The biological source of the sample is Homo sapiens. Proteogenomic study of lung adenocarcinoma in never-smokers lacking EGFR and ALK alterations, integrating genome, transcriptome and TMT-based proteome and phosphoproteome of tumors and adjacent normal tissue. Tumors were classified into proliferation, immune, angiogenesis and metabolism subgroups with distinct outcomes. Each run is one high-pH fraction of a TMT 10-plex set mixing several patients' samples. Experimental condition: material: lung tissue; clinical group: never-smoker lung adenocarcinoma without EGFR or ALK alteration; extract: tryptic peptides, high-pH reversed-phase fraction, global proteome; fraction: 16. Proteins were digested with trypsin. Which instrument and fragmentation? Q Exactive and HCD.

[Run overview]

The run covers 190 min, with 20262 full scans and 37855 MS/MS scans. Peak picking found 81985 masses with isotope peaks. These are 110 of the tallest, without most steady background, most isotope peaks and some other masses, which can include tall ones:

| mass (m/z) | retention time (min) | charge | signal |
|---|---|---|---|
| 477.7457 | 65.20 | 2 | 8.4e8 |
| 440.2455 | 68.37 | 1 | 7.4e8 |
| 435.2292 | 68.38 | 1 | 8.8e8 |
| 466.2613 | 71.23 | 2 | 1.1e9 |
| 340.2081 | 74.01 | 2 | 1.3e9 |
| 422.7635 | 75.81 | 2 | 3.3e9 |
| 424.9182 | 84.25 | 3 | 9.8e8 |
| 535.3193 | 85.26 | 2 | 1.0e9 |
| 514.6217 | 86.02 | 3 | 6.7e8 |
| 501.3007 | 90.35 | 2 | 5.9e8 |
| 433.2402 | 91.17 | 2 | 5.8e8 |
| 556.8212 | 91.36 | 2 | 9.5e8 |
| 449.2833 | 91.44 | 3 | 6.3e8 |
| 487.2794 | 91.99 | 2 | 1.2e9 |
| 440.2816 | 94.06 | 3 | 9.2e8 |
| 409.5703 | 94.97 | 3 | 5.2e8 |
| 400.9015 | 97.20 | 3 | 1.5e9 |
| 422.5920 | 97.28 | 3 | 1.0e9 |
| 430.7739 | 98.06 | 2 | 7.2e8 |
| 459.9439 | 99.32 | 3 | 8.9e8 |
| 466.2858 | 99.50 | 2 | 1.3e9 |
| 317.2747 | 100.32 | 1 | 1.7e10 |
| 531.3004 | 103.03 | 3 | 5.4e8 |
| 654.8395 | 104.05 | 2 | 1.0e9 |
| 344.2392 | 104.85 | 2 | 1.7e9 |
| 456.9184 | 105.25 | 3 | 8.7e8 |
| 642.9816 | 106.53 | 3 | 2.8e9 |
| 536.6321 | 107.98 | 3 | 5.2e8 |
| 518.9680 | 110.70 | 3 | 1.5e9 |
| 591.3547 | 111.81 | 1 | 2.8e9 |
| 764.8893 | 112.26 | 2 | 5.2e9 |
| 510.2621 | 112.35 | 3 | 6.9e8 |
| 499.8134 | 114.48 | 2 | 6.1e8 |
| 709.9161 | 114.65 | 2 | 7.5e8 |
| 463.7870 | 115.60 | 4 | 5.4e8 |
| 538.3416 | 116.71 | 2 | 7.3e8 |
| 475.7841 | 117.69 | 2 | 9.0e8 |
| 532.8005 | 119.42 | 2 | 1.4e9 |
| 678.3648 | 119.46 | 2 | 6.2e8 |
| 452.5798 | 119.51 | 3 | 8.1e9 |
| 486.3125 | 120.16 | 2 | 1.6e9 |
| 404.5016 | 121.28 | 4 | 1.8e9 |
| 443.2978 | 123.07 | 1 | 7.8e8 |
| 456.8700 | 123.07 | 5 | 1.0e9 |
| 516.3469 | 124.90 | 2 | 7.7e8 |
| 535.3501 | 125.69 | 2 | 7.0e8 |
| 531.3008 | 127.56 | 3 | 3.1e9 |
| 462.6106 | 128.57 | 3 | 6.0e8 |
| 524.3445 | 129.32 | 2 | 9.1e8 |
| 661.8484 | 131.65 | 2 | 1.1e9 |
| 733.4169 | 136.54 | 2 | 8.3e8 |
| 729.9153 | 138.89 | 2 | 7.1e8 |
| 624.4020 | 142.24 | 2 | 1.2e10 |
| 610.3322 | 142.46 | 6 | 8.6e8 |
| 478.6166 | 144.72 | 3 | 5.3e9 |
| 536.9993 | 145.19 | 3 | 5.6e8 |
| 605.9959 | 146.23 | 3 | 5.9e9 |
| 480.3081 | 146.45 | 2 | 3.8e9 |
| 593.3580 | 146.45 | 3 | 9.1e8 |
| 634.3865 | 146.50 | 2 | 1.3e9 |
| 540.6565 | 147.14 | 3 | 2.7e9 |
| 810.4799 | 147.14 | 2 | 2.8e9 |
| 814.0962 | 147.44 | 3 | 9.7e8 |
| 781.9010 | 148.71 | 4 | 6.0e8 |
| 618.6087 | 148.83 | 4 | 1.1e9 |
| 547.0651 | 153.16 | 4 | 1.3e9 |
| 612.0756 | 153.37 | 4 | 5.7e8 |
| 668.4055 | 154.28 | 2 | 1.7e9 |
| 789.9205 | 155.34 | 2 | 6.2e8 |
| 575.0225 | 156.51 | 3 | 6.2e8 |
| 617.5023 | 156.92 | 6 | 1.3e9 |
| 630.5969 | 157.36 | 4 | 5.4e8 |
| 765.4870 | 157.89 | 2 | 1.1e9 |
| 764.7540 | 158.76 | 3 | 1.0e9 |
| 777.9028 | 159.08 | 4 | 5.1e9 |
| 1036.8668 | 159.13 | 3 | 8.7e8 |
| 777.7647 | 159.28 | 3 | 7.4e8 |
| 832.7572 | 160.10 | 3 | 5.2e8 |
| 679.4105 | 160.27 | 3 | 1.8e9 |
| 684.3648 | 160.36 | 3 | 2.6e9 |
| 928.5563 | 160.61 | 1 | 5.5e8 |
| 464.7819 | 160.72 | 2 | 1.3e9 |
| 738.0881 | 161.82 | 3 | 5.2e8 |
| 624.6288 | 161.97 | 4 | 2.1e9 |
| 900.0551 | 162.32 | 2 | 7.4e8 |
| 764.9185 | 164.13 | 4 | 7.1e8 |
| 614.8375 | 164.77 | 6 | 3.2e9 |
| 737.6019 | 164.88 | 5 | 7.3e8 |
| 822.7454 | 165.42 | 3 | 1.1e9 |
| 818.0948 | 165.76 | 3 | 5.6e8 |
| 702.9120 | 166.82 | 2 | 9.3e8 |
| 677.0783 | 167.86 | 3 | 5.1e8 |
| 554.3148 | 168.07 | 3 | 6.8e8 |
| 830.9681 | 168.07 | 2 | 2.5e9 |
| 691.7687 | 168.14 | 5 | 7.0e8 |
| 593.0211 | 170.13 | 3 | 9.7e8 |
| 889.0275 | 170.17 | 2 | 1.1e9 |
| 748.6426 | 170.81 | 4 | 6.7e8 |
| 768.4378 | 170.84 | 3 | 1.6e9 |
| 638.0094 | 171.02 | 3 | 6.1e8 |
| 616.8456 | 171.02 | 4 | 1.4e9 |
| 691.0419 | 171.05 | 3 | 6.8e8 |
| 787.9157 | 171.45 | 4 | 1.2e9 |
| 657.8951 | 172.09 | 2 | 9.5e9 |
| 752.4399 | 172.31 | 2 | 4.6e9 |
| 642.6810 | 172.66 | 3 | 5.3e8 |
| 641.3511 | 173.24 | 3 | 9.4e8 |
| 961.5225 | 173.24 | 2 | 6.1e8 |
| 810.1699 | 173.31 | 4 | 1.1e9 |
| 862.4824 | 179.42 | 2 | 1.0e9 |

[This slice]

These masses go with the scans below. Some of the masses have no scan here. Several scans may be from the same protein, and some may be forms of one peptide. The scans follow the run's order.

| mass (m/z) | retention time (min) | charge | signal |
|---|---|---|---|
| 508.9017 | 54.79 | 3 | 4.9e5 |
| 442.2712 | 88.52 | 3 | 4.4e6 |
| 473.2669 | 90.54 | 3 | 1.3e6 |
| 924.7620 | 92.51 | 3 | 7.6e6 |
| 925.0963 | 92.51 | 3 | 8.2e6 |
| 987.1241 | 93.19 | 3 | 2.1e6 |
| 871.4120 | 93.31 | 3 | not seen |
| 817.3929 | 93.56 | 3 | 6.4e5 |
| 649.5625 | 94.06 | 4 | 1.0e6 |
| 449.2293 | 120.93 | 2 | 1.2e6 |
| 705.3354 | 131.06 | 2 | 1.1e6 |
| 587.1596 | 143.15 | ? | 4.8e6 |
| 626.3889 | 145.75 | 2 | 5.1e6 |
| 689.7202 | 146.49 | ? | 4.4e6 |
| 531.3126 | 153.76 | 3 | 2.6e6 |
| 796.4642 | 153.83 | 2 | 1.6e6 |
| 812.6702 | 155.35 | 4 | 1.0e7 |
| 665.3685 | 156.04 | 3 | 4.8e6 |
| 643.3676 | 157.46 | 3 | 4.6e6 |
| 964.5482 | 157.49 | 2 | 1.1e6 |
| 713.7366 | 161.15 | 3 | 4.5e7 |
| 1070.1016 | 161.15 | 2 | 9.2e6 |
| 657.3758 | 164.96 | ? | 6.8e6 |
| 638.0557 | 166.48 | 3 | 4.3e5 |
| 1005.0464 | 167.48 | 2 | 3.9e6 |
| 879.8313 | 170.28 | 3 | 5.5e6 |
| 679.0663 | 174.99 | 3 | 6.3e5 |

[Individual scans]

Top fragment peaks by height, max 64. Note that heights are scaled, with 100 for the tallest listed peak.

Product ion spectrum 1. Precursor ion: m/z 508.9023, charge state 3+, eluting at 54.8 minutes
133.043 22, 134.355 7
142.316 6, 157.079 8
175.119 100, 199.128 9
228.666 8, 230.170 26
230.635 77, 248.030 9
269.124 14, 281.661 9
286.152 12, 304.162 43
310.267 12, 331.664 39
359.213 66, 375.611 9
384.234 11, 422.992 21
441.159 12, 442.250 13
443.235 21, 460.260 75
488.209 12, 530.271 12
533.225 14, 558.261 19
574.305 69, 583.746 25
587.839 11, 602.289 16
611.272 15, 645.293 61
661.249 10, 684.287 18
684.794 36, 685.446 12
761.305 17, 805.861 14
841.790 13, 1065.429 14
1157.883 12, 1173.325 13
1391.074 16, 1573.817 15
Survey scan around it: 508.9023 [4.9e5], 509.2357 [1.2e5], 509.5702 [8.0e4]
What each peak is: 133.043 -> C(cam) immonium, 175.119 -> y1, 230.170 -> tag ion, 230.635 -> y3²⁺, 286.152 -> y2-H2O, 304.162 -> y2, 331.664 -> y5²⁺, 359.213 -> b1, 442.250 -> b2-H2O, 443.235 -> y3-NH3, 460.260 -> b2, 488.209 -> internal ESDR, 533.225 -> y8²⁺, 558.261 -> y4-NH3, 574.305 -> b3, 583.746 -> y9²⁺, 611.272 -> b8²⁺, 645.293 -> y5-NH3, 1065.429 -> b7
Candidates:
- [+229.1629]-ETNC[+57.0215]ESDRER	very strong, 99%
From: E3 ubiquitin-protein ligase HUWE1 (HUWE1, Q7Z6Z7)

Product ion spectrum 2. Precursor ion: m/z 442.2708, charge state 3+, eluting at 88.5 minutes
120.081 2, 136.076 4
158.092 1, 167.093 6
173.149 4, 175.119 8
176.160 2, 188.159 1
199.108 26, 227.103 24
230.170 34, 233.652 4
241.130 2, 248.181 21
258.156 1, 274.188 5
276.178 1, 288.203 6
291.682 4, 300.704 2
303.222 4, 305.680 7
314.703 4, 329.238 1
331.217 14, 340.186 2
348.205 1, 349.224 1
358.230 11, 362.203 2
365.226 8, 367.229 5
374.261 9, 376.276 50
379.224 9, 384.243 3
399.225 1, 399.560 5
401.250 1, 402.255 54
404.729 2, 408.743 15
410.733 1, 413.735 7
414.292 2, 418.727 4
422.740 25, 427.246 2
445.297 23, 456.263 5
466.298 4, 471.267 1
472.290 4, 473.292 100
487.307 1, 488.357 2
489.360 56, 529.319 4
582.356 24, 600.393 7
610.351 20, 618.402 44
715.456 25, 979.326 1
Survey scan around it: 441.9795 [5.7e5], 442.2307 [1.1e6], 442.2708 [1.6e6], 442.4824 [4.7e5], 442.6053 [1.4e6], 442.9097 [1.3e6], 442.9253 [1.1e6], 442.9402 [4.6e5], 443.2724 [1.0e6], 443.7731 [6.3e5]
What each peak is: 199.108 -> internal PE-CO, 227.103 -> internal PE, 230.170 -> tag ion, 303.222 -> a1, 305.680 -> b4²⁺, 331.217 -> b1, 340.186 -> internal PEL, 349.224 -> y4-H2O²⁺, 358.230 -> y4²⁺, 374.261 -> a2, 376.276 -> y1, 384.243 -> b2-H2O, 402.255 -> b2, 418.727 -> b6²⁺, 445.297 -> a3, 473.292 -> b3, 489.360 -> y2, 582.356 -> a4, 600.393 -> y3-H2O, 610.351 -> b4, 618.402 -> y3, 715.456 -> y4
Candidates:
- [+229.1629]-TAAHPELK[+229.1629]	very strong, 99%
From: Immunoglobulin alpha-2 heavy chain (P0DOX2) (or a close relative)

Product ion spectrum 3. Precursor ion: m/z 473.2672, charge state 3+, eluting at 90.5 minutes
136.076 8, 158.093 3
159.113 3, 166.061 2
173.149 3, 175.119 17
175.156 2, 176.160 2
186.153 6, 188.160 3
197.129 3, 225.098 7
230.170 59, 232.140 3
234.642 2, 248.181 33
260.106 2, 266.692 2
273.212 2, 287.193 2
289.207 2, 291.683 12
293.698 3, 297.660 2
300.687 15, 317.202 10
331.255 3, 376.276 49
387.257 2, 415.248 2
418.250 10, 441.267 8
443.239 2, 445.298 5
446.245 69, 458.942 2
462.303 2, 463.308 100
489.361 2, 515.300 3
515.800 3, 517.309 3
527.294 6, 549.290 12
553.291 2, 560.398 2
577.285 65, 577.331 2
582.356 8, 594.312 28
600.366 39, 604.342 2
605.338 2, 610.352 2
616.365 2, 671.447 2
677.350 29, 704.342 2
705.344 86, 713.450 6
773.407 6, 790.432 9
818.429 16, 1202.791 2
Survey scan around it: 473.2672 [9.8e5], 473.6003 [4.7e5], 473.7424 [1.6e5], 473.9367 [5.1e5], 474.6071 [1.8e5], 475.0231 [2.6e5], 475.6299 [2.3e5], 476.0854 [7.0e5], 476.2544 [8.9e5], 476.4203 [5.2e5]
What each peak is: 225.098 -> internal HS, 230.170 -> tag ion, 260.106 -> internal MQ, 289.207 -> a1, 291.683 -> y3-H2O²⁺, 300.687 -> y3²⁺, 317.202 -> b1, 376.276 -> y1, 418.250 -> a2, 445.298 -> y2-H2O, 446.245 -> b2, 463.308 -> y2, 549.290 -> a3, 577.285 -> b3, 582.356 -> y3-H2O, 600.366 -> y3, 677.350 -> a4, 705.344 -> b4, 713.450 -> y4, 790.432 -> a5, 818.429 -> b5
Candidates:
- [+229.1629]-SEMQIHSK[+229.1629]	very strong, 99%
From: Zinc finger protein 384 (ZNF384, Q8TF68) (or a close relative)

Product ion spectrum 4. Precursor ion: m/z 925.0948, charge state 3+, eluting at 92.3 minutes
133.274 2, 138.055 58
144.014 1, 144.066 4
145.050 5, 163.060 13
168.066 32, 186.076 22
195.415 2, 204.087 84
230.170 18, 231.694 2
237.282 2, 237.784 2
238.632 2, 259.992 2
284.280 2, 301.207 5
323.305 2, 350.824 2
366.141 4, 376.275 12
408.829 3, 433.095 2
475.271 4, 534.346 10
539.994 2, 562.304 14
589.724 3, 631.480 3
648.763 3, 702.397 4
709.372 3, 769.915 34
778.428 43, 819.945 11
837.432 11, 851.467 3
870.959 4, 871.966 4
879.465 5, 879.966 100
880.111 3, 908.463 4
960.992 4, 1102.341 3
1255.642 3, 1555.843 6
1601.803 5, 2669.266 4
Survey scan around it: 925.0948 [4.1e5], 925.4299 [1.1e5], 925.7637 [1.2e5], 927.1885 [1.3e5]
What each peak is: 138.055 -> ox HexNAc fragment, 144.066 -> ox HexNAc fragment, 168.066 -> ox HexNAc-2H2O, 186.076 -> ox HexNAc-H2O, 204.087 -> ox HexNAc, 230.170 -> tag ion, 301.207 -> b1, 366.141 -> ox HexHexNAc, 376.275 -> y1, 475.271 -> b3, 534.346 -> y3, 562.304 -> b4, 702.397 -> y5-NH3, 709.372 -> b5, 778.428 -> Y0²⁺, 837.432 -> b6, 879.966 -> Y1²⁺, 908.463 -> b7, 1255.642 -> y10, 1555.843 -> Y0
Candidates:
- [+229.1629]-ASSSFQAN[+1216.4229]GTK[+229.1629] selected as M+1	strong, 90%
From: Napsin-A (NAPSA, O96009)

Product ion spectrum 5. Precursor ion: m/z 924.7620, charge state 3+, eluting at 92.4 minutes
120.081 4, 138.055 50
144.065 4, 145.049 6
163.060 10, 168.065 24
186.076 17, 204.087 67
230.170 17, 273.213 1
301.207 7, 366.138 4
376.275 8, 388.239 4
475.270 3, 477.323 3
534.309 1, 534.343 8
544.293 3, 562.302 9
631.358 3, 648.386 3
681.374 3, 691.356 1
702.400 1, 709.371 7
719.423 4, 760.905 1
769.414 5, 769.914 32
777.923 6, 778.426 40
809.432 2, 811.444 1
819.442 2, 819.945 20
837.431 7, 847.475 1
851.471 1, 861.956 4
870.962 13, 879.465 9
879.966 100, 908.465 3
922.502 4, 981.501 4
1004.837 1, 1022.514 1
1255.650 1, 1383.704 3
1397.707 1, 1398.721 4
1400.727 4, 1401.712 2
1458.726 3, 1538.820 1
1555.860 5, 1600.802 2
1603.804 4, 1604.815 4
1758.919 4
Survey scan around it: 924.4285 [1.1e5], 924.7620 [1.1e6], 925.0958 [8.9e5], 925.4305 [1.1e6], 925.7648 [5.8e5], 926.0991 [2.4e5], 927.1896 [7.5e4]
What each peak is: 120.081 -> F immonium, 138.055 -> ox HexNAc fragment, 144.065 -> ox HexNAc fragment, 168.065 -> ox HexNAc-2H2O, 186.076 -> ox HexNAc-H2O, 204.087 -> ox HexNAc, 230.170 -> tag ion, 273.213 -> a1, 301.207 -> b1, 366.138 -> ox HexHexNAc, 376.275 -> y1, 388.239 -> b2, 475.270 -> b3, 477.323 -> y2, 534.309 -> a4, 534.343 -> y3, 544.293 -> b4-H2O, 562.302 -> b4, 631.358 -> y4-NH3, 648.386 -> y4, 681.374 -> a5, 691.356 -> b5-H2O, 702.400 -> y5-NH3, 709.371 -> b5, 719.423 -> y5, 778.426 -> Y0²⁺, 809.432 -> a6, 837.431 -> b6, 847.475 -> y6, 879.966 -> Y1²⁺, 908.465 -> b7, 981.501 -> Y2²⁺, 1022.514 -> b8, 1255.650 -> y10, 1758.919 -> Y1
Candidates:
- [+229.1629]-ASSSFQAN[+1216.4229]GTK[+229.1629]	strong, 90%
From: Napsin-A (NAPSA, O96009)

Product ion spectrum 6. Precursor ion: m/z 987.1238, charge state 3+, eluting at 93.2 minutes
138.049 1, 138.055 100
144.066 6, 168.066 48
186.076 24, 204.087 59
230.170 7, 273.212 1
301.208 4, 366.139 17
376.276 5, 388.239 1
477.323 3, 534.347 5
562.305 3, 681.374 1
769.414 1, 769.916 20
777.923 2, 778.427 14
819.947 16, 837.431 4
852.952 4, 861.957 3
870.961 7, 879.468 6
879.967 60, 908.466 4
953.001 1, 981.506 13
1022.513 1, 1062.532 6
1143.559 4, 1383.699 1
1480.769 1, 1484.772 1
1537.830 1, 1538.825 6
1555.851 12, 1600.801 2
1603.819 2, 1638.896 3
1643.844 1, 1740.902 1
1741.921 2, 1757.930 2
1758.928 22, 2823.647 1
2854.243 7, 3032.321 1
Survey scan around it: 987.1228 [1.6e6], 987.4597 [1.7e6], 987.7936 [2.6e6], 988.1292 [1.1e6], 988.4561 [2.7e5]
What each peak is: 138.055 -> ox HexNAc fragment, 144.066 -> ox HexNAc fragment, 168.066 -> ox HexNAc-2H2O, 186.076 -> ox HexNAc-H2O, 204.087 -> ox HexNAc, 230.170 -> tag ion, 273.212 -> a1, 301.208 -> b1, 366.139 -> ox HexHexNAc, 376.276 -> y1, 388.239 -> b2, 477.323 -> y2, 534.347 -> y3, 562.305 -> b4, 778.427 -> Y0²⁺, 837.431 -> b6, 879.967 -> Y1²⁺, 908.466 -> b7, 953.001 -> Y1+Fuc²⁺, 981.506 -> Y2²⁺, 1022.513 -> b8, 1062.532 -> Y3²⁺, 1143.559 -> Y4²⁺, 1555.851 -> Y0, 1758.928 -> Y1
Candidates:
- [+229.1629]-ASSSFQAN[+1403.5073]GTK[+229.1629]	strong, 90%
From: Napsin-A (NAPSA, O96009)

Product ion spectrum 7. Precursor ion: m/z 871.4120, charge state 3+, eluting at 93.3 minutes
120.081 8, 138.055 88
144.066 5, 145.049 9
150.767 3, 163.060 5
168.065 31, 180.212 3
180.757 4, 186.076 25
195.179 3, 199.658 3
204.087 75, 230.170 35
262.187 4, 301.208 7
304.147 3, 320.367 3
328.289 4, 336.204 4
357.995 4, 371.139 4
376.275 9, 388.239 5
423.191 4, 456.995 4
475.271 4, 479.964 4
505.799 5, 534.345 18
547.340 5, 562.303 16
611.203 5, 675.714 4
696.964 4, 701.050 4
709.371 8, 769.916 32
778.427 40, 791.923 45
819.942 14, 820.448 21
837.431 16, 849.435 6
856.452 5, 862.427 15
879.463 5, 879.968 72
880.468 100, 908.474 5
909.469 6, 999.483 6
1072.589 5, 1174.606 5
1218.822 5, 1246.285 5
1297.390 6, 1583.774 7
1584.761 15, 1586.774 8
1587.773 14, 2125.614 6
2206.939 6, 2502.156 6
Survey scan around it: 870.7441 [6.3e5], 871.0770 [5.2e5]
What each peak is: 120.081 -> F immonium, 138.055 -> ox HexNAc fragment, 144.066 -> ox HexNAc fragment, 168.065 -> ox HexNAc-2H2O, 186.076 -> ox HexNAc-H2O, 204.087 -> ox HexNAc, 230.170 -> tag ion, 301.208 -> b1, 376.275 -> y1, 388.239 -> b2, 475.271 -> b3, 534.345 -> y3, 562.303 -> b4, 709.371 -> b5, 778.427 -> Y0²⁺, 837.431 -> b6, 879.968 -> Y1²⁺, 880.468 -> a7, 908.474 -> b7, 909.469 -> b7 13C
Candidates:
- [+229.1629]-ASSSFQAN[+1054.3700]GTK[+229.1629] selected as M+2	strong, 90%
From: Napsin-A (NAPSA, O96009)

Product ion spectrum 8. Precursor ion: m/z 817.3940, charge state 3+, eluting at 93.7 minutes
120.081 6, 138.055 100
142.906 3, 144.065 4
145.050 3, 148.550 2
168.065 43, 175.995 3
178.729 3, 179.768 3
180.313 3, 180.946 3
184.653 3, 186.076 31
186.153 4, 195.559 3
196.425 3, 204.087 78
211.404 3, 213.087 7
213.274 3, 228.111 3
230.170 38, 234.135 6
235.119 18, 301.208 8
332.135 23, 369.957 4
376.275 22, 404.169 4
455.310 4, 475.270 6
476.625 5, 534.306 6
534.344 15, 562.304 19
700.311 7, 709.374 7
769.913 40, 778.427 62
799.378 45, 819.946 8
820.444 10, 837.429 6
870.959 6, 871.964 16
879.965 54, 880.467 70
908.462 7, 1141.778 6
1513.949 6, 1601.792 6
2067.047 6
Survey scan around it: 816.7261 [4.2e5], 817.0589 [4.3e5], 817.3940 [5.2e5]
What each peak is: 120.081 -> F immonium, 138.055 -> ox HexNAc fragment, 144.065 -> ox HexNAc fragment, 168.065 -> ox HexNAc-2H2O, 186.076 -> ox HexNAc-H2O, 204.087 -> ox HexNAc, 230.170 -> tag ion, 301.208 -> b1, 376.275 -> y1, 475.270 -> b3, 534.306 -> a4, 534.344 -> y3, 562.304 -> b4, 709.374 -> b5, 778.427 -> Y0²⁺, 837.429 -> b6, 879.965 -> Y1²⁺, 880.467 -> a7, 908.462 -> b7
Candidates:
- [+229.1629]-ASSSFQAN[+892.3172]GTK[+229.1629] selected as M+2	strong, 90%
From: Napsin-A (NAPSA, O96009)

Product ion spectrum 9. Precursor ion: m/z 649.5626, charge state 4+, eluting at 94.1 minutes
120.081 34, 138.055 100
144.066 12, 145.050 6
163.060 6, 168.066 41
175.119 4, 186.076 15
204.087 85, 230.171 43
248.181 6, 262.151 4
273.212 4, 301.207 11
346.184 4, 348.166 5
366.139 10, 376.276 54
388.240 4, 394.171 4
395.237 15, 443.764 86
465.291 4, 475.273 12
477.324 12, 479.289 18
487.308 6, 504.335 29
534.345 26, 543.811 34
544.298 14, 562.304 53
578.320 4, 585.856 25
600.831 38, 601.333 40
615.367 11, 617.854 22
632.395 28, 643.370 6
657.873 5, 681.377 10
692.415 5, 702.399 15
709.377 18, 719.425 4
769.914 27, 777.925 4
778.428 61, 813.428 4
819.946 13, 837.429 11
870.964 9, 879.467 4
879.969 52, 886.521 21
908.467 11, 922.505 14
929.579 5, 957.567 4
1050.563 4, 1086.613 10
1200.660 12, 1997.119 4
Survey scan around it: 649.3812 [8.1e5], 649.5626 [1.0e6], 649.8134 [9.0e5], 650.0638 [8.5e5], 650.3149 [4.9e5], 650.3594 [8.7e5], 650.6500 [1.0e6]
What each peak is: 120.081 -> F immonium, 138.055 -> ox HexNAc fragment, 144.066 -> ox HexNAc fragment, 168.066 -> ox HexNAc-2H2O, 186.076 -> ox HexNAc-H2O, 204.087 -> ox HexNAc, 230.171 -> tag ion, 273.212 -> a1, 301.207 -> b1, 366.139 -> ox HexHexNAc, 376.276 -> y1, 388.240 -> b2, 475.273 -> b3, 477.324 -> y2, 534.345 -> y3, 544.298 -> b4-H2O, 562.304 -> b4, 681.377 -> a5, 702.399 -> y5-NH3, 709.377 -> b5, 719.425 -> y5, 778.428 -> Y0²⁺, 837.429 -> b6, 879.969 -> Y1²⁺, 908.467 -> b7
Candidates:
- [+229.1629]-ASSSFQANGTK[+229.1629] with an N-glycan of about 1038 Da, composition not settled, taking the precursor as the M+1 isotope peak	strong, 90%
From: Napsin-A (NAPSA, O96009)

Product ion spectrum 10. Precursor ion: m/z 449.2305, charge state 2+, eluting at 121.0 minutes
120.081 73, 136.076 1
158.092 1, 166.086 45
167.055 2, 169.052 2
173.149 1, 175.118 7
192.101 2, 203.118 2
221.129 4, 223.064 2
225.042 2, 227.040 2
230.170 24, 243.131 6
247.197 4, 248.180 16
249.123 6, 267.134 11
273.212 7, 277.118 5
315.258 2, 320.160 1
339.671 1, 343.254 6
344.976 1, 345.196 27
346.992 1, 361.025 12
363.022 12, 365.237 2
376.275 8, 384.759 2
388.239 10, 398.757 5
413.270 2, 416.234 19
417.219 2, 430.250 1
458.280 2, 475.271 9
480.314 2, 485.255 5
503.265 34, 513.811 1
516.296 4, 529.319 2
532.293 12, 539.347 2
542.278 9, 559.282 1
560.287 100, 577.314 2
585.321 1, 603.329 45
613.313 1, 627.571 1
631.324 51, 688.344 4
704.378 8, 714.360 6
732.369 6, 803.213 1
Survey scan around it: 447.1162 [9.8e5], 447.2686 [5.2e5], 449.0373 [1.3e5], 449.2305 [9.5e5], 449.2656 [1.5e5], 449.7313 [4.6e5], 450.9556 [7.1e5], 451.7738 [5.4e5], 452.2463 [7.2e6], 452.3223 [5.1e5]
What each peak is: 120.081 -> F immonium, 166.086 -> y1, 230.170 -> tag ion, 249.123 -> y2-H2O, 267.134 -> y2, 320.160 -> y3-H2O, 345.196 -> b1, 388.239 -> a2, 416.234 -> b2, 475.271 -> a3, 485.255 -> b3-H2O, 503.265 -> b3, 532.293 -> a4, 542.278 -> b4-H2O, 560.287 -> b4, 603.329 -> a5, 613.313 -> b5-H2O, 631.324 -> b5, 704.378 -> a6, 714.360 -> b6-H2O, 732.369 -> b6
Candidates:
- [+229.1629]-DASGATF	very strong, 99%
From: Immunoglobulin alpha-2 heavy chain (P0DOX2) (or a close relative)

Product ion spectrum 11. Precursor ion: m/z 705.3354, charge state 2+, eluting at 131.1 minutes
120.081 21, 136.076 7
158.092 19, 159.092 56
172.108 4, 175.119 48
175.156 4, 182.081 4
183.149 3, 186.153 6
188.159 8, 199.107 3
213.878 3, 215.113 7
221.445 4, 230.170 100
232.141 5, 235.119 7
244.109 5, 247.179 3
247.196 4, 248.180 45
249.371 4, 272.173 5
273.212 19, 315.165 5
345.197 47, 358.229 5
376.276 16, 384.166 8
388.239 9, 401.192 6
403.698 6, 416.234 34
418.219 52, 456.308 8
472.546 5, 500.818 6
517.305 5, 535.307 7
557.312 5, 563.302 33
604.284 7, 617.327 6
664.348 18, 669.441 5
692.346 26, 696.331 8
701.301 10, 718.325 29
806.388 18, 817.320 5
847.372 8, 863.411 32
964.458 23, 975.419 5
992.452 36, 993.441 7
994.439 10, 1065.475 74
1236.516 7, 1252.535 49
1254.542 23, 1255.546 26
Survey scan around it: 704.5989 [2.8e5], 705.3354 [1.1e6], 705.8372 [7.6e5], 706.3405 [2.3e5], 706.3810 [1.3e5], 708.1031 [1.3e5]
What each peak is: 120.081 -> F immonium, 158.092 -> y1-NH3, 159.092 -> W immonium, 175.119 -> y1, 215.113 -> y2-NH3, 230.170 -> tag ion, 232.141 -> y2, 244.109 -> internal WG, 345.197 -> b1, 388.239 -> a2, 401.192 -> y3-NH3, 416.234 -> b2, 418.219 -> y3, 535.307 -> a3, 563.302 -> b3, 604.284 -> y5, 664.348 -> a4, 692.346 -> b4, 696.331 -> prec-H2O²⁺, 701.301 -> y6-NH3, 718.325 -> y6, 806.388 -> b5, 847.372 -> y7, 863.411 -> b6, 964.458 -> a7, 975.419 -> b7-NH3, 992.452 -> b7, 994.439 -> y8, 1065.475 -> y9
Candidates:
- [+229.1629]-DAFENGEWGR	very strong, 99%
From: Mitochondrial 10-formyltetrahydrofolate dehydrogenase (ALDH1L2, Q3SY69)

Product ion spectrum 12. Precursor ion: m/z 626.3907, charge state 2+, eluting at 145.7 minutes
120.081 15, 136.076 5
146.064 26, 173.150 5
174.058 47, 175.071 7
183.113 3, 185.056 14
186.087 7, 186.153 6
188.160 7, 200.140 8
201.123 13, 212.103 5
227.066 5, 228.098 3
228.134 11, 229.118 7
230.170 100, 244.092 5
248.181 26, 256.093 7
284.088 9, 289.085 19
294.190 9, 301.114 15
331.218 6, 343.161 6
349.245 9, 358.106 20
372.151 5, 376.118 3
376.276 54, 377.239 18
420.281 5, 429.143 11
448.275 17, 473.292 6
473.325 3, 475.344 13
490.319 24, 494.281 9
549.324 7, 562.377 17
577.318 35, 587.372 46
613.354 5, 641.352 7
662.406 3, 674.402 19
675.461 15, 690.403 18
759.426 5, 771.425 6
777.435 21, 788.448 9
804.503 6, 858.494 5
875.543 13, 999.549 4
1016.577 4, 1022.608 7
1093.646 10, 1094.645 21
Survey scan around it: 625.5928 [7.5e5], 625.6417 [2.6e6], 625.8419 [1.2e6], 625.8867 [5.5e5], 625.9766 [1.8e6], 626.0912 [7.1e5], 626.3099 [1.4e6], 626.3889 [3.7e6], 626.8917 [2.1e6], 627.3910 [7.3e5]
What each peak is: 120.081 -> F immonium, 230.170 -> tag ion, 349.245 -> a1, 376.276 -> y1, 377.239 -> b1, 420.281 -> a2, 448.275 -> b2, 475.344 -> y2, 549.324 -> a3, 562.377 -> y3, 577.318 -> b3, 662.406 -> a4, 675.461 -> y4, 690.403 -> b4, 759.426 -> b5-H2O, 777.435 -> b5, 804.503 -> y5, 858.494 -> b6-H2O, 875.543 -> y6
Candidates:
- [+229.1629]-FAELSVK[+229.1629]	very strong, 99%
From: Mitochondrial 10-formyltetrahydrofolate dehydrogenase (ALDH1L2, Q3SY69)

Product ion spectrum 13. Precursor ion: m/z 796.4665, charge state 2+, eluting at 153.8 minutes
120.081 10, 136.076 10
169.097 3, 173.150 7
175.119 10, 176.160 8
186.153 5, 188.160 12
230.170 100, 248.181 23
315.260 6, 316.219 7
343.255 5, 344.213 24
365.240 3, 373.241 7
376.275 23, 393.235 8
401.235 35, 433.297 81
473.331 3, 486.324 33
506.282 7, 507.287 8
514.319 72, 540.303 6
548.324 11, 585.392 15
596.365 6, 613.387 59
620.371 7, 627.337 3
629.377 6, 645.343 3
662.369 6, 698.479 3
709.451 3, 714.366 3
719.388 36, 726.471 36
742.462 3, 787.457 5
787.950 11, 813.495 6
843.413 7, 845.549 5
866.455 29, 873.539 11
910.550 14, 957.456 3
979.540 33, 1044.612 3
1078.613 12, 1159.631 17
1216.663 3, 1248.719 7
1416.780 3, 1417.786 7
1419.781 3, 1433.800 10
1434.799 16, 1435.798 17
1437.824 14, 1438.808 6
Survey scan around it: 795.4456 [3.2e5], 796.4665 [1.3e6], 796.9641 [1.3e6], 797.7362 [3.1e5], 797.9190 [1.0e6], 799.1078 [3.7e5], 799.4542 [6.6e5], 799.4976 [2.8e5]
What each peak is: 120.081 -> F immonium, 230.170 -> tag ion, 316.219 -> a1, 344.213 -> b1, 373.241 -> a2, 376.275 -> y1, 401.235 -> b2, 433.297 -> y2, 486.324 -> a3, 514.319 -> b3, 548.324 -> y3, 585.392 -> a4, 596.365 -> b4-NH3, 613.387 -> b4, 645.343 -> y4-NH3, 662.369 -> y4, 698.479 -> a5, 709.451 -> b5-NH3, 719.388 -> y5, 726.471 -> b5, 787.457 -> prec-H2O²⁺, 787.950 -> prec-NH3²⁺, 845.549 -> a6, 866.455 -> y6, 873.539 -> b6, 979.540 -> y7, 1044.612 -> b8, 1078.613 -> y8, 1159.631 -> b9, 1216.663 -> b10, 1248.719 -> y10
Candidates:
- [+229.1629]-NGLVLFGNDGK[+229.1629]	very strong, 99%
From: Mitochondrial 10-formyltetrahydrofolate dehydrogenase (ALDH1L2, Q3SY69)

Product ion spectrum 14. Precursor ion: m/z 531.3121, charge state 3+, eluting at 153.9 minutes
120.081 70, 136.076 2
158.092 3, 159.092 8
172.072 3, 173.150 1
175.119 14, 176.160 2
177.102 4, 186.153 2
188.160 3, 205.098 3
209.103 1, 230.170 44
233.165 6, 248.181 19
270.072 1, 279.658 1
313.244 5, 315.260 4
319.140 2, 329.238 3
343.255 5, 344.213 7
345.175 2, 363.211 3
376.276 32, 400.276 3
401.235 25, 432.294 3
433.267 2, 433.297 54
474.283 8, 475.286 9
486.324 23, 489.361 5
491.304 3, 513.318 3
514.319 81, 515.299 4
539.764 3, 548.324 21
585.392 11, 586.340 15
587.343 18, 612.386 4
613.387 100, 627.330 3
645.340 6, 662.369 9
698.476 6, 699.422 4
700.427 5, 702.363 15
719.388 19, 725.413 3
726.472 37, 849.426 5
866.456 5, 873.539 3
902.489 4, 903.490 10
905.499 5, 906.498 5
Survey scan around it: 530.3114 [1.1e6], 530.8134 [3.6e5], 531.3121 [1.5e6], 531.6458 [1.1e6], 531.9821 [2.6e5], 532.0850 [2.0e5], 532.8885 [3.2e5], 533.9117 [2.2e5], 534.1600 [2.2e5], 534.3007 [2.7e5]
Same neutral mass as scan 13, at another charge and at about the same time. Recurring here: that scan's b5, b6, y1, y2, y3, y4, y5 and y6.
What each peak is: 120.081 -> F immonium, 172.072 -> internal GN, 177.102 -> internal FG-CO, 205.098 -> internal FG, 230.170 -> tag ion, 319.140 -> internal FGN, 344.213 -> b1, 376.276 -> y1, 401.235 -> b2, 433.297 -> y2, 486.324 -> a3, 514.319 -> b3, 548.324 -> y3, 585.392 -> a4, 587.343 -> y9-H2O²⁺, 613.387 -> b4, 645.340 -> y4-NH3, 662.369 -> y4, 698.476 -> a5, 702.363 -> y5-NH3, 719.388 -> y5, 726.472 -> b5, 849.426 -> y6-NH3, 866.456 -> y6, 873.539 -> b6
Candidates:
- [+229.1629]-NGLVLFGNDGK[+229.1629]	very strong, 99%
From: Mitochondrial 10-formyltetrahydrofolate dehydrogenase (ALDH1L2, Q3SY69)

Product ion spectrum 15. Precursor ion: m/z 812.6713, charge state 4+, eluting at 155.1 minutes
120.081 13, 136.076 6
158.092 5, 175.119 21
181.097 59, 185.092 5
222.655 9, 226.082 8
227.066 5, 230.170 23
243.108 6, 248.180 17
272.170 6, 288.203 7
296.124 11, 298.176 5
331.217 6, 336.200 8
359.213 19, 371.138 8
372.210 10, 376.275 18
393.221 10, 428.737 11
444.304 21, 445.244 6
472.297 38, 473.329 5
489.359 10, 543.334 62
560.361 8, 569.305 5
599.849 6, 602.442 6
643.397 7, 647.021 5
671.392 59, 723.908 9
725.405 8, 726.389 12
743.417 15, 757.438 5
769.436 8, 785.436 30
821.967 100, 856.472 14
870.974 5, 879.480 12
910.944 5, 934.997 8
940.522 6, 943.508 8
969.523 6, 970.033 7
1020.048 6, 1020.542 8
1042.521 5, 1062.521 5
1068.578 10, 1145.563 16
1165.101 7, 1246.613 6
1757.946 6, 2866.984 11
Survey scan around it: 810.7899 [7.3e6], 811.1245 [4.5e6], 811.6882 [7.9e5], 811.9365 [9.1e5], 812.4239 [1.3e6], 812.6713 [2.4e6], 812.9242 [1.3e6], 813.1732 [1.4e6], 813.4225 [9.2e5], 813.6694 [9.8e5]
What each peak is: 120.081 -> F immonium, 158.092 -> y1-NH3, 175.119 -> y1, 185.092 -> internal PS, 222.655 -> y3²⁺, 230.170 -> tag ion, 243.108 -> internal QN, 298.176 -> internal PVT, 331.217 -> y2, 359.213 -> b1, 372.210 -> y6²⁺, 444.304 -> y3, 445.244 -> internal PVTF, 472.297 -> b2, 543.334 -> b3, 569.305 -> internal PSDLR, 599.849 -> y10²⁺, 643.397 -> a4, 671.392 -> b4, 723.908 -> y12²⁺, 725.405 -> y6-H2O, 726.389 -> y6-NH3, 743.417 -> y6, 757.438 -> a5, 785.436 -> b5, 821.967 -> y14²⁺, 856.472 -> b6, 870.974 -> y15-NH3²⁺, 879.480 -> y15²⁺, 940.522 -> y8-NH3, 943.508 -> b7, 1068.578 -> y9-NH3, 1145.563 -> b9, 1246.613 -> b10, 1757.946 -> y15
Candidates:
- [+229.1629]-ELAQNASSDTPM[+15.9949]DPVTFIQTLPSDLRR	strong, 90%
From: E3 ubiquitin-protein ligase HUWE1 (HUWE1, Q7Z6Z7)

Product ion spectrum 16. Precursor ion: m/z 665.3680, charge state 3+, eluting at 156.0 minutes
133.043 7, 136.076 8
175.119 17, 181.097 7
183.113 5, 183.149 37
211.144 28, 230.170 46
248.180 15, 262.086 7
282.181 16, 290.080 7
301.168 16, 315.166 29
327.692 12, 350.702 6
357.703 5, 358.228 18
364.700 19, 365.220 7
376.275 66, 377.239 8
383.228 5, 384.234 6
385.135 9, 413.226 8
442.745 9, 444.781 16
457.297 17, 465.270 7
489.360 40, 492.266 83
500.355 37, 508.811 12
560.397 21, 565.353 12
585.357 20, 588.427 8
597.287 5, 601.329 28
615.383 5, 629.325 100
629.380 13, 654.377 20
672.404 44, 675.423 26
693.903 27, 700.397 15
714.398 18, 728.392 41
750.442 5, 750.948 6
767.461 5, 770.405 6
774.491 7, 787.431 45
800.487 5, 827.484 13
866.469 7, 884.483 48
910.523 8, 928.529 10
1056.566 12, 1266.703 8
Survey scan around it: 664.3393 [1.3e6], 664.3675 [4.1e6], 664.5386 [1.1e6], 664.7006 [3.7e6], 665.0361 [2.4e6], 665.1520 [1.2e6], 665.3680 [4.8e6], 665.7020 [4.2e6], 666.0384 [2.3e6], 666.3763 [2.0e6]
What each peak is: 175.119 -> y1, 183.149 -> internal PL-CO, 211.144 -> internal PL, 230.170 -> tag ion, 282.181 -> internal PLA, 315.166 -> b3²⁺, 364.700 -> b4²⁺, 377.239 -> b1, 383.228 -> internal PLAT, 385.135 -> internal PN[+0.9840]GD, 413.226 -> b5²⁺, 442.745 -> y8²⁺, 492.266 -> b2, 500.355 -> y4, 597.287 -> internal PN[+0.9840]GDVL, 601.329 -> a3, 615.383 -> y5, 629.325 -> b3, 672.404 -> y6, 700.397 -> a4, 728.392 -> b4, 770.405 -> y7-NH3, 787.431 -> y7, 866.469 -> y8-H2O, 884.483 -> y8, 1056.566 -> y10, 1266.703 -> y12
Candidates:
- [+229.1629]-FDHVPLATPN[+0.9840]GDVLIR	very strong, 99%
From: ATP-binding cassette sub-family D member 3 (ABCD3, P28288)

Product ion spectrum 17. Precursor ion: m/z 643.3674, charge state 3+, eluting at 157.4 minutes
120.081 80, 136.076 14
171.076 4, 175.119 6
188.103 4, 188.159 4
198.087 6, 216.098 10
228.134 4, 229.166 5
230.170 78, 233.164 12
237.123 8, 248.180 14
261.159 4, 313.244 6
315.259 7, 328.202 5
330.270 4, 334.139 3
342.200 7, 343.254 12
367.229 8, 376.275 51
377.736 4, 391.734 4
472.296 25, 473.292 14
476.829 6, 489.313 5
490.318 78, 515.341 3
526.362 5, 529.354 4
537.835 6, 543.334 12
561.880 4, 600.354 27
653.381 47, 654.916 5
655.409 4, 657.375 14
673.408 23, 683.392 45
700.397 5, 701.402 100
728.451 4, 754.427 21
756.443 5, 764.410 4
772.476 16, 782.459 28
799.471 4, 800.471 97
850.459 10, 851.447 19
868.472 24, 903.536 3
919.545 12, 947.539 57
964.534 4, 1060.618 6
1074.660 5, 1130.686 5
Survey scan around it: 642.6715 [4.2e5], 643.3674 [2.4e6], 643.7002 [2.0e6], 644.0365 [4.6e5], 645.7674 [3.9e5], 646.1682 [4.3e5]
What each peak is: 120.081 -> F immonium, 136.076 -> Y immonium, 188.103 -> internal NT-CO, 198.087 -> internal NT-H2O, 216.098 -> internal NT, 228.134 -> internal IN, 230.170 -> tag ion, 233.164 -> internal FI-CO, 261.159 -> internal FI, 315.259 -> a1, 343.254 -> b1, 376.275 -> y1, 472.296 -> b2, 473.292 -> y2-NH3, 490.318 -> y2, 515.341 -> a3, 543.334 -> b3, 600.354 -> b4, 653.381 -> y3, 673.408 -> a5, 683.392 -> b5-H2O, 701.402 -> b5, 754.427 -> y4, 772.476 -> a6, 782.459 -> b6-H2O, 800.471 -> b6, 850.459 -> y5-H2O, 851.447 -> y5-NH3, 868.472 -> y5, 919.545 -> a7, 947.539 -> b7, 964.534 -> y6-NH3, 1060.618 -> b8
Candidates:
- [+229.1629]-LEAGTVFINTYNK[+229.1629]	very strong, 99%
From: Mitochondrial 10-formyltetrahydrofolate dehydrogenase (ALDH1L2, Q3SY69)

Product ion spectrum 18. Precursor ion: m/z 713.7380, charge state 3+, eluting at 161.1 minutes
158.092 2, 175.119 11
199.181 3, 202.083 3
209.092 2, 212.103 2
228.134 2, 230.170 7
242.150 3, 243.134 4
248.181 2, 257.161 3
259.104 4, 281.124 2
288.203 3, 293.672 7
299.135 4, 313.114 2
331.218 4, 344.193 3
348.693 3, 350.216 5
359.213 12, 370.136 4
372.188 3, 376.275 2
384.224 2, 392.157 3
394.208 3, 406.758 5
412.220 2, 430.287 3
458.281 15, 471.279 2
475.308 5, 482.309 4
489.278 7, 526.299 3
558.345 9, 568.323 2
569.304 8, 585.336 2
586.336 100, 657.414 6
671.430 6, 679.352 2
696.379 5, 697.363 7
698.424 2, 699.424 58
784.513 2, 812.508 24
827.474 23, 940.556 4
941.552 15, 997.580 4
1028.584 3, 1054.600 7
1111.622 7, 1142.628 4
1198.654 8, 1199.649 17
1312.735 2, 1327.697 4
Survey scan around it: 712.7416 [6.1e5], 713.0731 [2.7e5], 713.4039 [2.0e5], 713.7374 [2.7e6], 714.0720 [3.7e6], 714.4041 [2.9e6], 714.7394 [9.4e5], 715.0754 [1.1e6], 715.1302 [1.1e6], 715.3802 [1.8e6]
What each peak is: 158.092 -> y1-NH3, 175.119 -> y1, 202.083 -> internal GGS, 212.103 -> internal PGG, 228.134 -> internal VQ, 230.170 -> tag ion, 242.150 -> internal QL, 288.203 -> y2, 293.672 -> y6²⁺, 299.135 -> internal PGGS, 331.218 -> a1, 348.693 -> y7-H2O²⁺, 359.213 -> b1, 412.220 -> internal PGGSL, 430.287 -> a2, 458.281 -> b2, 489.278 -> y5, 558.345 -> a3, 586.336 -> b3, 671.430 -> a4, 696.379 -> y7-H2O, 697.363 -> y7-NH3, 699.424 -> b4, 827.474 -> y8, 940.556 -> y9, 997.580 -> y10, 1028.584 -> b7, 1054.600 -> y11, 1111.622 -> y12, 1142.628 -> b9, 1199.649 -> b10, 1312.735 -> b11
Candidates:
- [+229.1629]-EVQLVETGGGLIQPGGSLR	very strong, 99%
From: Immunoglobulin alpha-2 heavy chain (P0DOX2) (or a close relative)

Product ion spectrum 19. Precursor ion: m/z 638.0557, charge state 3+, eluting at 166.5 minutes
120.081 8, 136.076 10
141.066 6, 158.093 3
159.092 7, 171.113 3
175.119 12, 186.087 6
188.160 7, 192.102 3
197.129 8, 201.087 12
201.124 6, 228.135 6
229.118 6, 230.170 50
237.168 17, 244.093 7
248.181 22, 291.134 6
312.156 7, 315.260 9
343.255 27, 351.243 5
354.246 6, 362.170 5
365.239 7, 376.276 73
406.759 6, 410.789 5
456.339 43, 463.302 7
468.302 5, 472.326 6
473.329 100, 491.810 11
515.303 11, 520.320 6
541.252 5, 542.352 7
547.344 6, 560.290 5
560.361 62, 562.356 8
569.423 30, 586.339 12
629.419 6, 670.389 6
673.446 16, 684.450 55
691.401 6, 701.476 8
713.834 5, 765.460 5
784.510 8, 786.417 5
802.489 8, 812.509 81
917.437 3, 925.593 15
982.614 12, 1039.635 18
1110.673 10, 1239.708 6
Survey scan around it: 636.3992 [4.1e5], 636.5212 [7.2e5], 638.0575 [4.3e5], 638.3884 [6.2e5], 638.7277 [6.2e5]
What each peak is: 171.113 -> internal LG, 186.087 -> internal GGA, 201.087 -> internal AE, 201.124 -> internal IS, 228.135 -> internal LGG, 229.118 -> internal LD, 230.170 -> tag ion, 237.168 -> y2²⁺, 244.093 -> internal DQ, 315.260 -> a1, 343.255 -> b1, 376.276 -> y1, 456.339 -> b2, 473.329 -> y2, 542.352 -> y3-H2O, 560.361 -> y3, 569.423 -> b3, 673.446 -> y4, 684.450 -> b4, 784.510 -> a5, 802.489 -> y5, 812.509 -> b5, 925.593 -> b6, 982.614 -> b7, 1039.635 -> b8, 1110.673 -> b9, 1239.708 -> b10
Candidates:
- [+229.1629]-LILDQLGGAEISPK[+229.1629]	very strong, 99%
From: Lysosomal-trafficking regulator (LYST, Q99698)

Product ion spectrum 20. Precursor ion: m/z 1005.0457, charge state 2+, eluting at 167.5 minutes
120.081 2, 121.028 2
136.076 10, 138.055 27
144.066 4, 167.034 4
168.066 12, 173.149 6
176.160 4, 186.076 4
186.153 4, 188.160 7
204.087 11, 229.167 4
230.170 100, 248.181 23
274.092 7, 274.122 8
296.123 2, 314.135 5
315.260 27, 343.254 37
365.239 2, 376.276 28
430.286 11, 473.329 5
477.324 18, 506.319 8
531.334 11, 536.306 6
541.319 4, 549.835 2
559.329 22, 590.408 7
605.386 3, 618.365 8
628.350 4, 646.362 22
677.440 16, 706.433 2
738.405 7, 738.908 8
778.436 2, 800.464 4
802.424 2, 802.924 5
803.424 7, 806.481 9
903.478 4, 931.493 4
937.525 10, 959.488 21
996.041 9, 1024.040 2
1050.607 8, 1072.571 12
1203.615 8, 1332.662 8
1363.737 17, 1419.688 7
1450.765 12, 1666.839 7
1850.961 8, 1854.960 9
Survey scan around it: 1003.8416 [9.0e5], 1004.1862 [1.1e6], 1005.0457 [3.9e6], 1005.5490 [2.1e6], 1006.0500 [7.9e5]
What each peak is: 230.170 -> tag ion, 296.123 -> internal ESP-H2O, 314.135 -> internal ESP, 315.260 -> a1, 343.254 -> b1, 376.276 -> y1, 430.286 -> b2, 477.324 -> y2, 531.334 -> a3, 541.319 -> b3-H2O, 559.329 -> b3, 590.408 -> y3, 618.365 -> a4, 628.350 -> b4-H2O, 646.362 -> b4, 677.440 -> y4, 806.481 -> y5, 931.493 -> a7, 937.525 -> y6, 959.488 -> b7, 996.041 -> prec-H2O²⁺, 1050.607 -> y7, 1072.571 -> b8, 1203.615 -> b9, 1332.662 -> b10, 1363.737 -> y10, 1419.688 -> b11, 1450.765 -> y11, 1666.839 -> y13
Candidates:
- [+229.1629]-ISESPSEIMESLTK[+229.1629]	very strong, 99%
From: E3 ubiquitin-protein ligase HUWE1 (HUWE1, Q7Z6Z7)

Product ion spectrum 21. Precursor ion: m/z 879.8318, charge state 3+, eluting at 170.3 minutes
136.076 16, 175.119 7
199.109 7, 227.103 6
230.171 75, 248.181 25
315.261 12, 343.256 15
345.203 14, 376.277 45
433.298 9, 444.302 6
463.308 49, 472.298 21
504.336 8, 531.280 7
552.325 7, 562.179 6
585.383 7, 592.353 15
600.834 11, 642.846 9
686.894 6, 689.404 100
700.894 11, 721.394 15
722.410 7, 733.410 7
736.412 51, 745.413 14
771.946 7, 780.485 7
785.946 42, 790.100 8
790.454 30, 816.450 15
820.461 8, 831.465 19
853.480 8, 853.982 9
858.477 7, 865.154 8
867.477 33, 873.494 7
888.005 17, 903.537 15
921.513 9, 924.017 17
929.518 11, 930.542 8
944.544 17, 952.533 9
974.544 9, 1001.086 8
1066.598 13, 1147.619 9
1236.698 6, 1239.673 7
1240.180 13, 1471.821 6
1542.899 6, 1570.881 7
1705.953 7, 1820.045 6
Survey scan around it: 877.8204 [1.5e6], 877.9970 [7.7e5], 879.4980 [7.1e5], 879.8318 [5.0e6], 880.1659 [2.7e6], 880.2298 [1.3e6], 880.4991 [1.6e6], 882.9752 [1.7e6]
What each peak is: 136.076 -> Y immonium, 199.109 -> internal TP, 227.103 -> internal PE, 230.171 -> tag ion, 315.261 -> a1, 343.256 -> b1, 345.203 -> y4²⁺, 376.277 -> y1, 444.302 -> a2, 463.308 -> y2, 472.298 -> b2, 585.383 -> b3, 592.353 -> y3, 600.834 -> b8²⁺, 642.846 -> b9-NH3²⁺, 689.404 -> y4, 700.894 -> b10²⁺, 736.412 -> b11²⁺, 745.413 -> b4, 785.946 -> b12²⁺, 790.454 -> y5, 816.450 -> b5, 858.477 -> b13-H2O²⁺, 867.477 -> b13²⁺, 873.494 -> prec-H2O³⁺, 903.537 -> y6, 924.017 -> b14²⁺, 974.544 -> b15²⁺, 1066.598 -> y7, 1147.619 -> y18²⁺, 1236.698 -> y9, 1471.821 -> b11, 1542.899 -> a12, 1570.881 -> b12
Candidates:
- [+229.1629]-LEIC[+57.0215]ALRDTVAVYLTPESK[+229.1629] selected as M+1	very strong, 99%
From: Exocyst complex component 2 (EXOC2, Q96KP1)

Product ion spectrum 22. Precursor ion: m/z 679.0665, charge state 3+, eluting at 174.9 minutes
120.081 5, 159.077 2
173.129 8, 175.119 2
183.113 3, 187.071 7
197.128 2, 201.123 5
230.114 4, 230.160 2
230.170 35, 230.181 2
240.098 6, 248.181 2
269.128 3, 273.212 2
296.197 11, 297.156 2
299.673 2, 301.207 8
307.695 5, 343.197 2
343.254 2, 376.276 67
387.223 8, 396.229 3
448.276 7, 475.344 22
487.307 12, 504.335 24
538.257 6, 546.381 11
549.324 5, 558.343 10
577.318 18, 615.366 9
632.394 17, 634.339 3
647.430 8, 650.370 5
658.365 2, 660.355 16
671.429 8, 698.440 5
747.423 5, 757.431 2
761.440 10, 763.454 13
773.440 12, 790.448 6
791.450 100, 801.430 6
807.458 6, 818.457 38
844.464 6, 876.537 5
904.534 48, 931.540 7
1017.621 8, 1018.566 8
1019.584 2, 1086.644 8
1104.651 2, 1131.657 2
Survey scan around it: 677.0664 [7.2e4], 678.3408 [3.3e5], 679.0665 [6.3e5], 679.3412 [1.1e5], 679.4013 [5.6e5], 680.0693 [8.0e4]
What each peak is: 120.081 -> F immonium, 159.077 -> internal GE-CO, 173.129 -> internal IS-CO, 183.113 -> internal IS-H2O, 187.071 -> internal GE, 201.123 -> internal IS, 230.170 -> tag ion, 273.212 -> a1, 301.207 -> b1, 376.276 -> y1, 448.276 -> b2, 487.307 -> y2-NH3, 504.335 -> y2, 549.324 -> a3, 577.318 -> b3, 615.366 -> y3-NH3, 632.394 -> y3, 660.355 -> b4-H2O, 761.440 -> y4, 763.454 -> a5, 773.440 -> b5-H2O, 791.450 -> b5, 801.430 -> y5-NH3, 818.457 -> y5, 876.537 -> a6, 904.534 -> b6, 931.540 -> y6, 1017.621 -> b7, 1018.566 -> y7, 1086.644 -> b8-H2O, 1104.651 -> b8, 1131.657 -> y8
Candidates:
- [+229.1629]-AFETLIISLGEQQK[+229.1629]	very strong, 99%
From: Lysosomal-trafficking regulator (LYST, Q99698)

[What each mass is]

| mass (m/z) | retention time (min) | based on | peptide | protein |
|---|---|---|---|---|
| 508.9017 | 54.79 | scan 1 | [+229.1629]-ETNC[+57.0215]ESDRER | HUWE1 |
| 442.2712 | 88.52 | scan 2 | [+229.1629]-TAAHPELK[+229.1629] | Immunoglobulin alpha-2 heavy chain (P0DOX2) (or a close relative) |
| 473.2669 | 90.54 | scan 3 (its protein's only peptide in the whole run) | [+229.1629]-SEMQIHSK[+229.1629] | ZNF384 (or a close relative) (rests on one peptide) |
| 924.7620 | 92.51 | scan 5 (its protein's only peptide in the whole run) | [+229.1629]-ASSSFQAN[+1216.4229]GTK[+229.1629] | NAPSA (rests on one peptide) |
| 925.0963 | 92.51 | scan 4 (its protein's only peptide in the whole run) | [+229.1629]-ASSSFQAN[+1216.4229]GTK[+229.1629] selected as M+1 | NAPSA (rests on one peptide) |
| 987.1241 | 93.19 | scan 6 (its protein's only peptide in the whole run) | [+229.1629]-ASSSFQAN[+1403.5073]GTK[+229.1629] | NAPSA (rests on one peptide) |
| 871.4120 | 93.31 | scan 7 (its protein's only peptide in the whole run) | [+229.1629]-ASSSFQAN[+1054.3700]GTK[+229.1629] selected as M+2 | NAPSA (rests on one peptide) |
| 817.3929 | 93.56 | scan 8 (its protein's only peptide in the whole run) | [+229.1629]-ASSSFQAN[+892.3172]GTK[+229.1629] selected as M+2 | NAPSA (rests on one peptide) |
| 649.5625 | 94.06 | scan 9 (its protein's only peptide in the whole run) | [+229.1629]-ASSSFQANGTK[+229.1629] plus an N-glycan near 1038 Da; its composition is open, taking the precursor as the M+1 isotope peak | NAPSA (rests on one peptide) |
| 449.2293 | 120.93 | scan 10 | [+229.1629]-DASGATF | Immunoglobulin alpha-2 heavy chain (P0DOX2) (or a close relative) |
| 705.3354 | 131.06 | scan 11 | [+229.1629]-DAFENGEWGR | ALDH1L2 |
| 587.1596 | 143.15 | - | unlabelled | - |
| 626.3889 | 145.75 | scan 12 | [+229.1629]-FAELSVK[+229.1629] | ALDH1L2 |
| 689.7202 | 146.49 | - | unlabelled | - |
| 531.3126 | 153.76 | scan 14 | [+229.1629]-NGLVLFGNDGK[+229.1629] | ALDH1L2 |
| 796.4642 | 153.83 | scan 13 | [+229.1629]-NGLVLFGNDGK[+229.1629] | ALDH1L2 |
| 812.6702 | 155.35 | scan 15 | [+229.1629]-ELAQNASSDTPM[+15.9949]DPVTFIQTLPSDLRR | HUWE1 |
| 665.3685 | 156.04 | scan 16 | [+229.1629]-FDHVPLATPN[+0.9840]GDVLIR | ABCD3 |
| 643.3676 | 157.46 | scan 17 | [+229.1629]-LEAGTVFINTYNK[+229.1629] | ALDH1L2 |
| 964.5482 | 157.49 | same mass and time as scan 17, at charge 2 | [+229.1629]-LEAGTVFINTYNK[+229.1629] | ALDH1L2 |
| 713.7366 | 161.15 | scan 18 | [+229.1629]-EVQLVETGGGLIQPGGSLR | Immunoglobulin alpha-2 heavy chain (P0DOX2) (or a close relative) |
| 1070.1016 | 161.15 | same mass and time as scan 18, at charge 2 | [+229.1629]-EVQLVETGGGLIQPGGSLR | Immunoglobulin alpha-2 heavy chain (P0DOX2) (or a close relative) |
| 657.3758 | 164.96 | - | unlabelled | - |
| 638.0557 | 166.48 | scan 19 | [+229.1629]-LILDQLGGAEISPK[+229.1629] | LYST |
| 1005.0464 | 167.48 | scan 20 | [+229.1629]-ISESPSEIMESLTK[+229.1629] | HUWE1 |
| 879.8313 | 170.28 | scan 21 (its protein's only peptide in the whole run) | [+229.1629]-LEIC[+57.0215]ALRDTVAVYLTPESK[+229.1629] selected as M+1 | EXOC2 (rests on one peptide) |
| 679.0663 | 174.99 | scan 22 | [+229.1629]-AFETLIISLGEQQK[+229.1629] | LYST |

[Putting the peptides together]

- Scans 1, 15 and 20: 3 peptides of E3 ubiquitin-protein ligase HUWE1 (HUWE1, Q7Z6Z7). These scans cover residues 232-245, 3045-3071 and 3358-3367 of its 4374 residues.
- Scans 2, 10 and 18: 3 peptides of Immunoglobulin alpha-2 heavy chain (P0DOX2). These scans cover residues 1-19, 256-262 and 307-314 of its 455 residues. Each could also come from a close relative.
- Scans 11, 12, 13, 14 and 17: 4 peptides of Mitochondrial 10-formyltetrahydrofolate dehydrogenase (ALDH1L2, Q3SY69). These scans cover residues 296-306, 491-500, 630-636 and 874-886 of its 923 residues.
- Scans 19 and 22: 2 peptides of Lysosomal-trafficking regulator (LYST, Q99698). These scans cover residues 618-631 and 819-832 of its 3801 residues.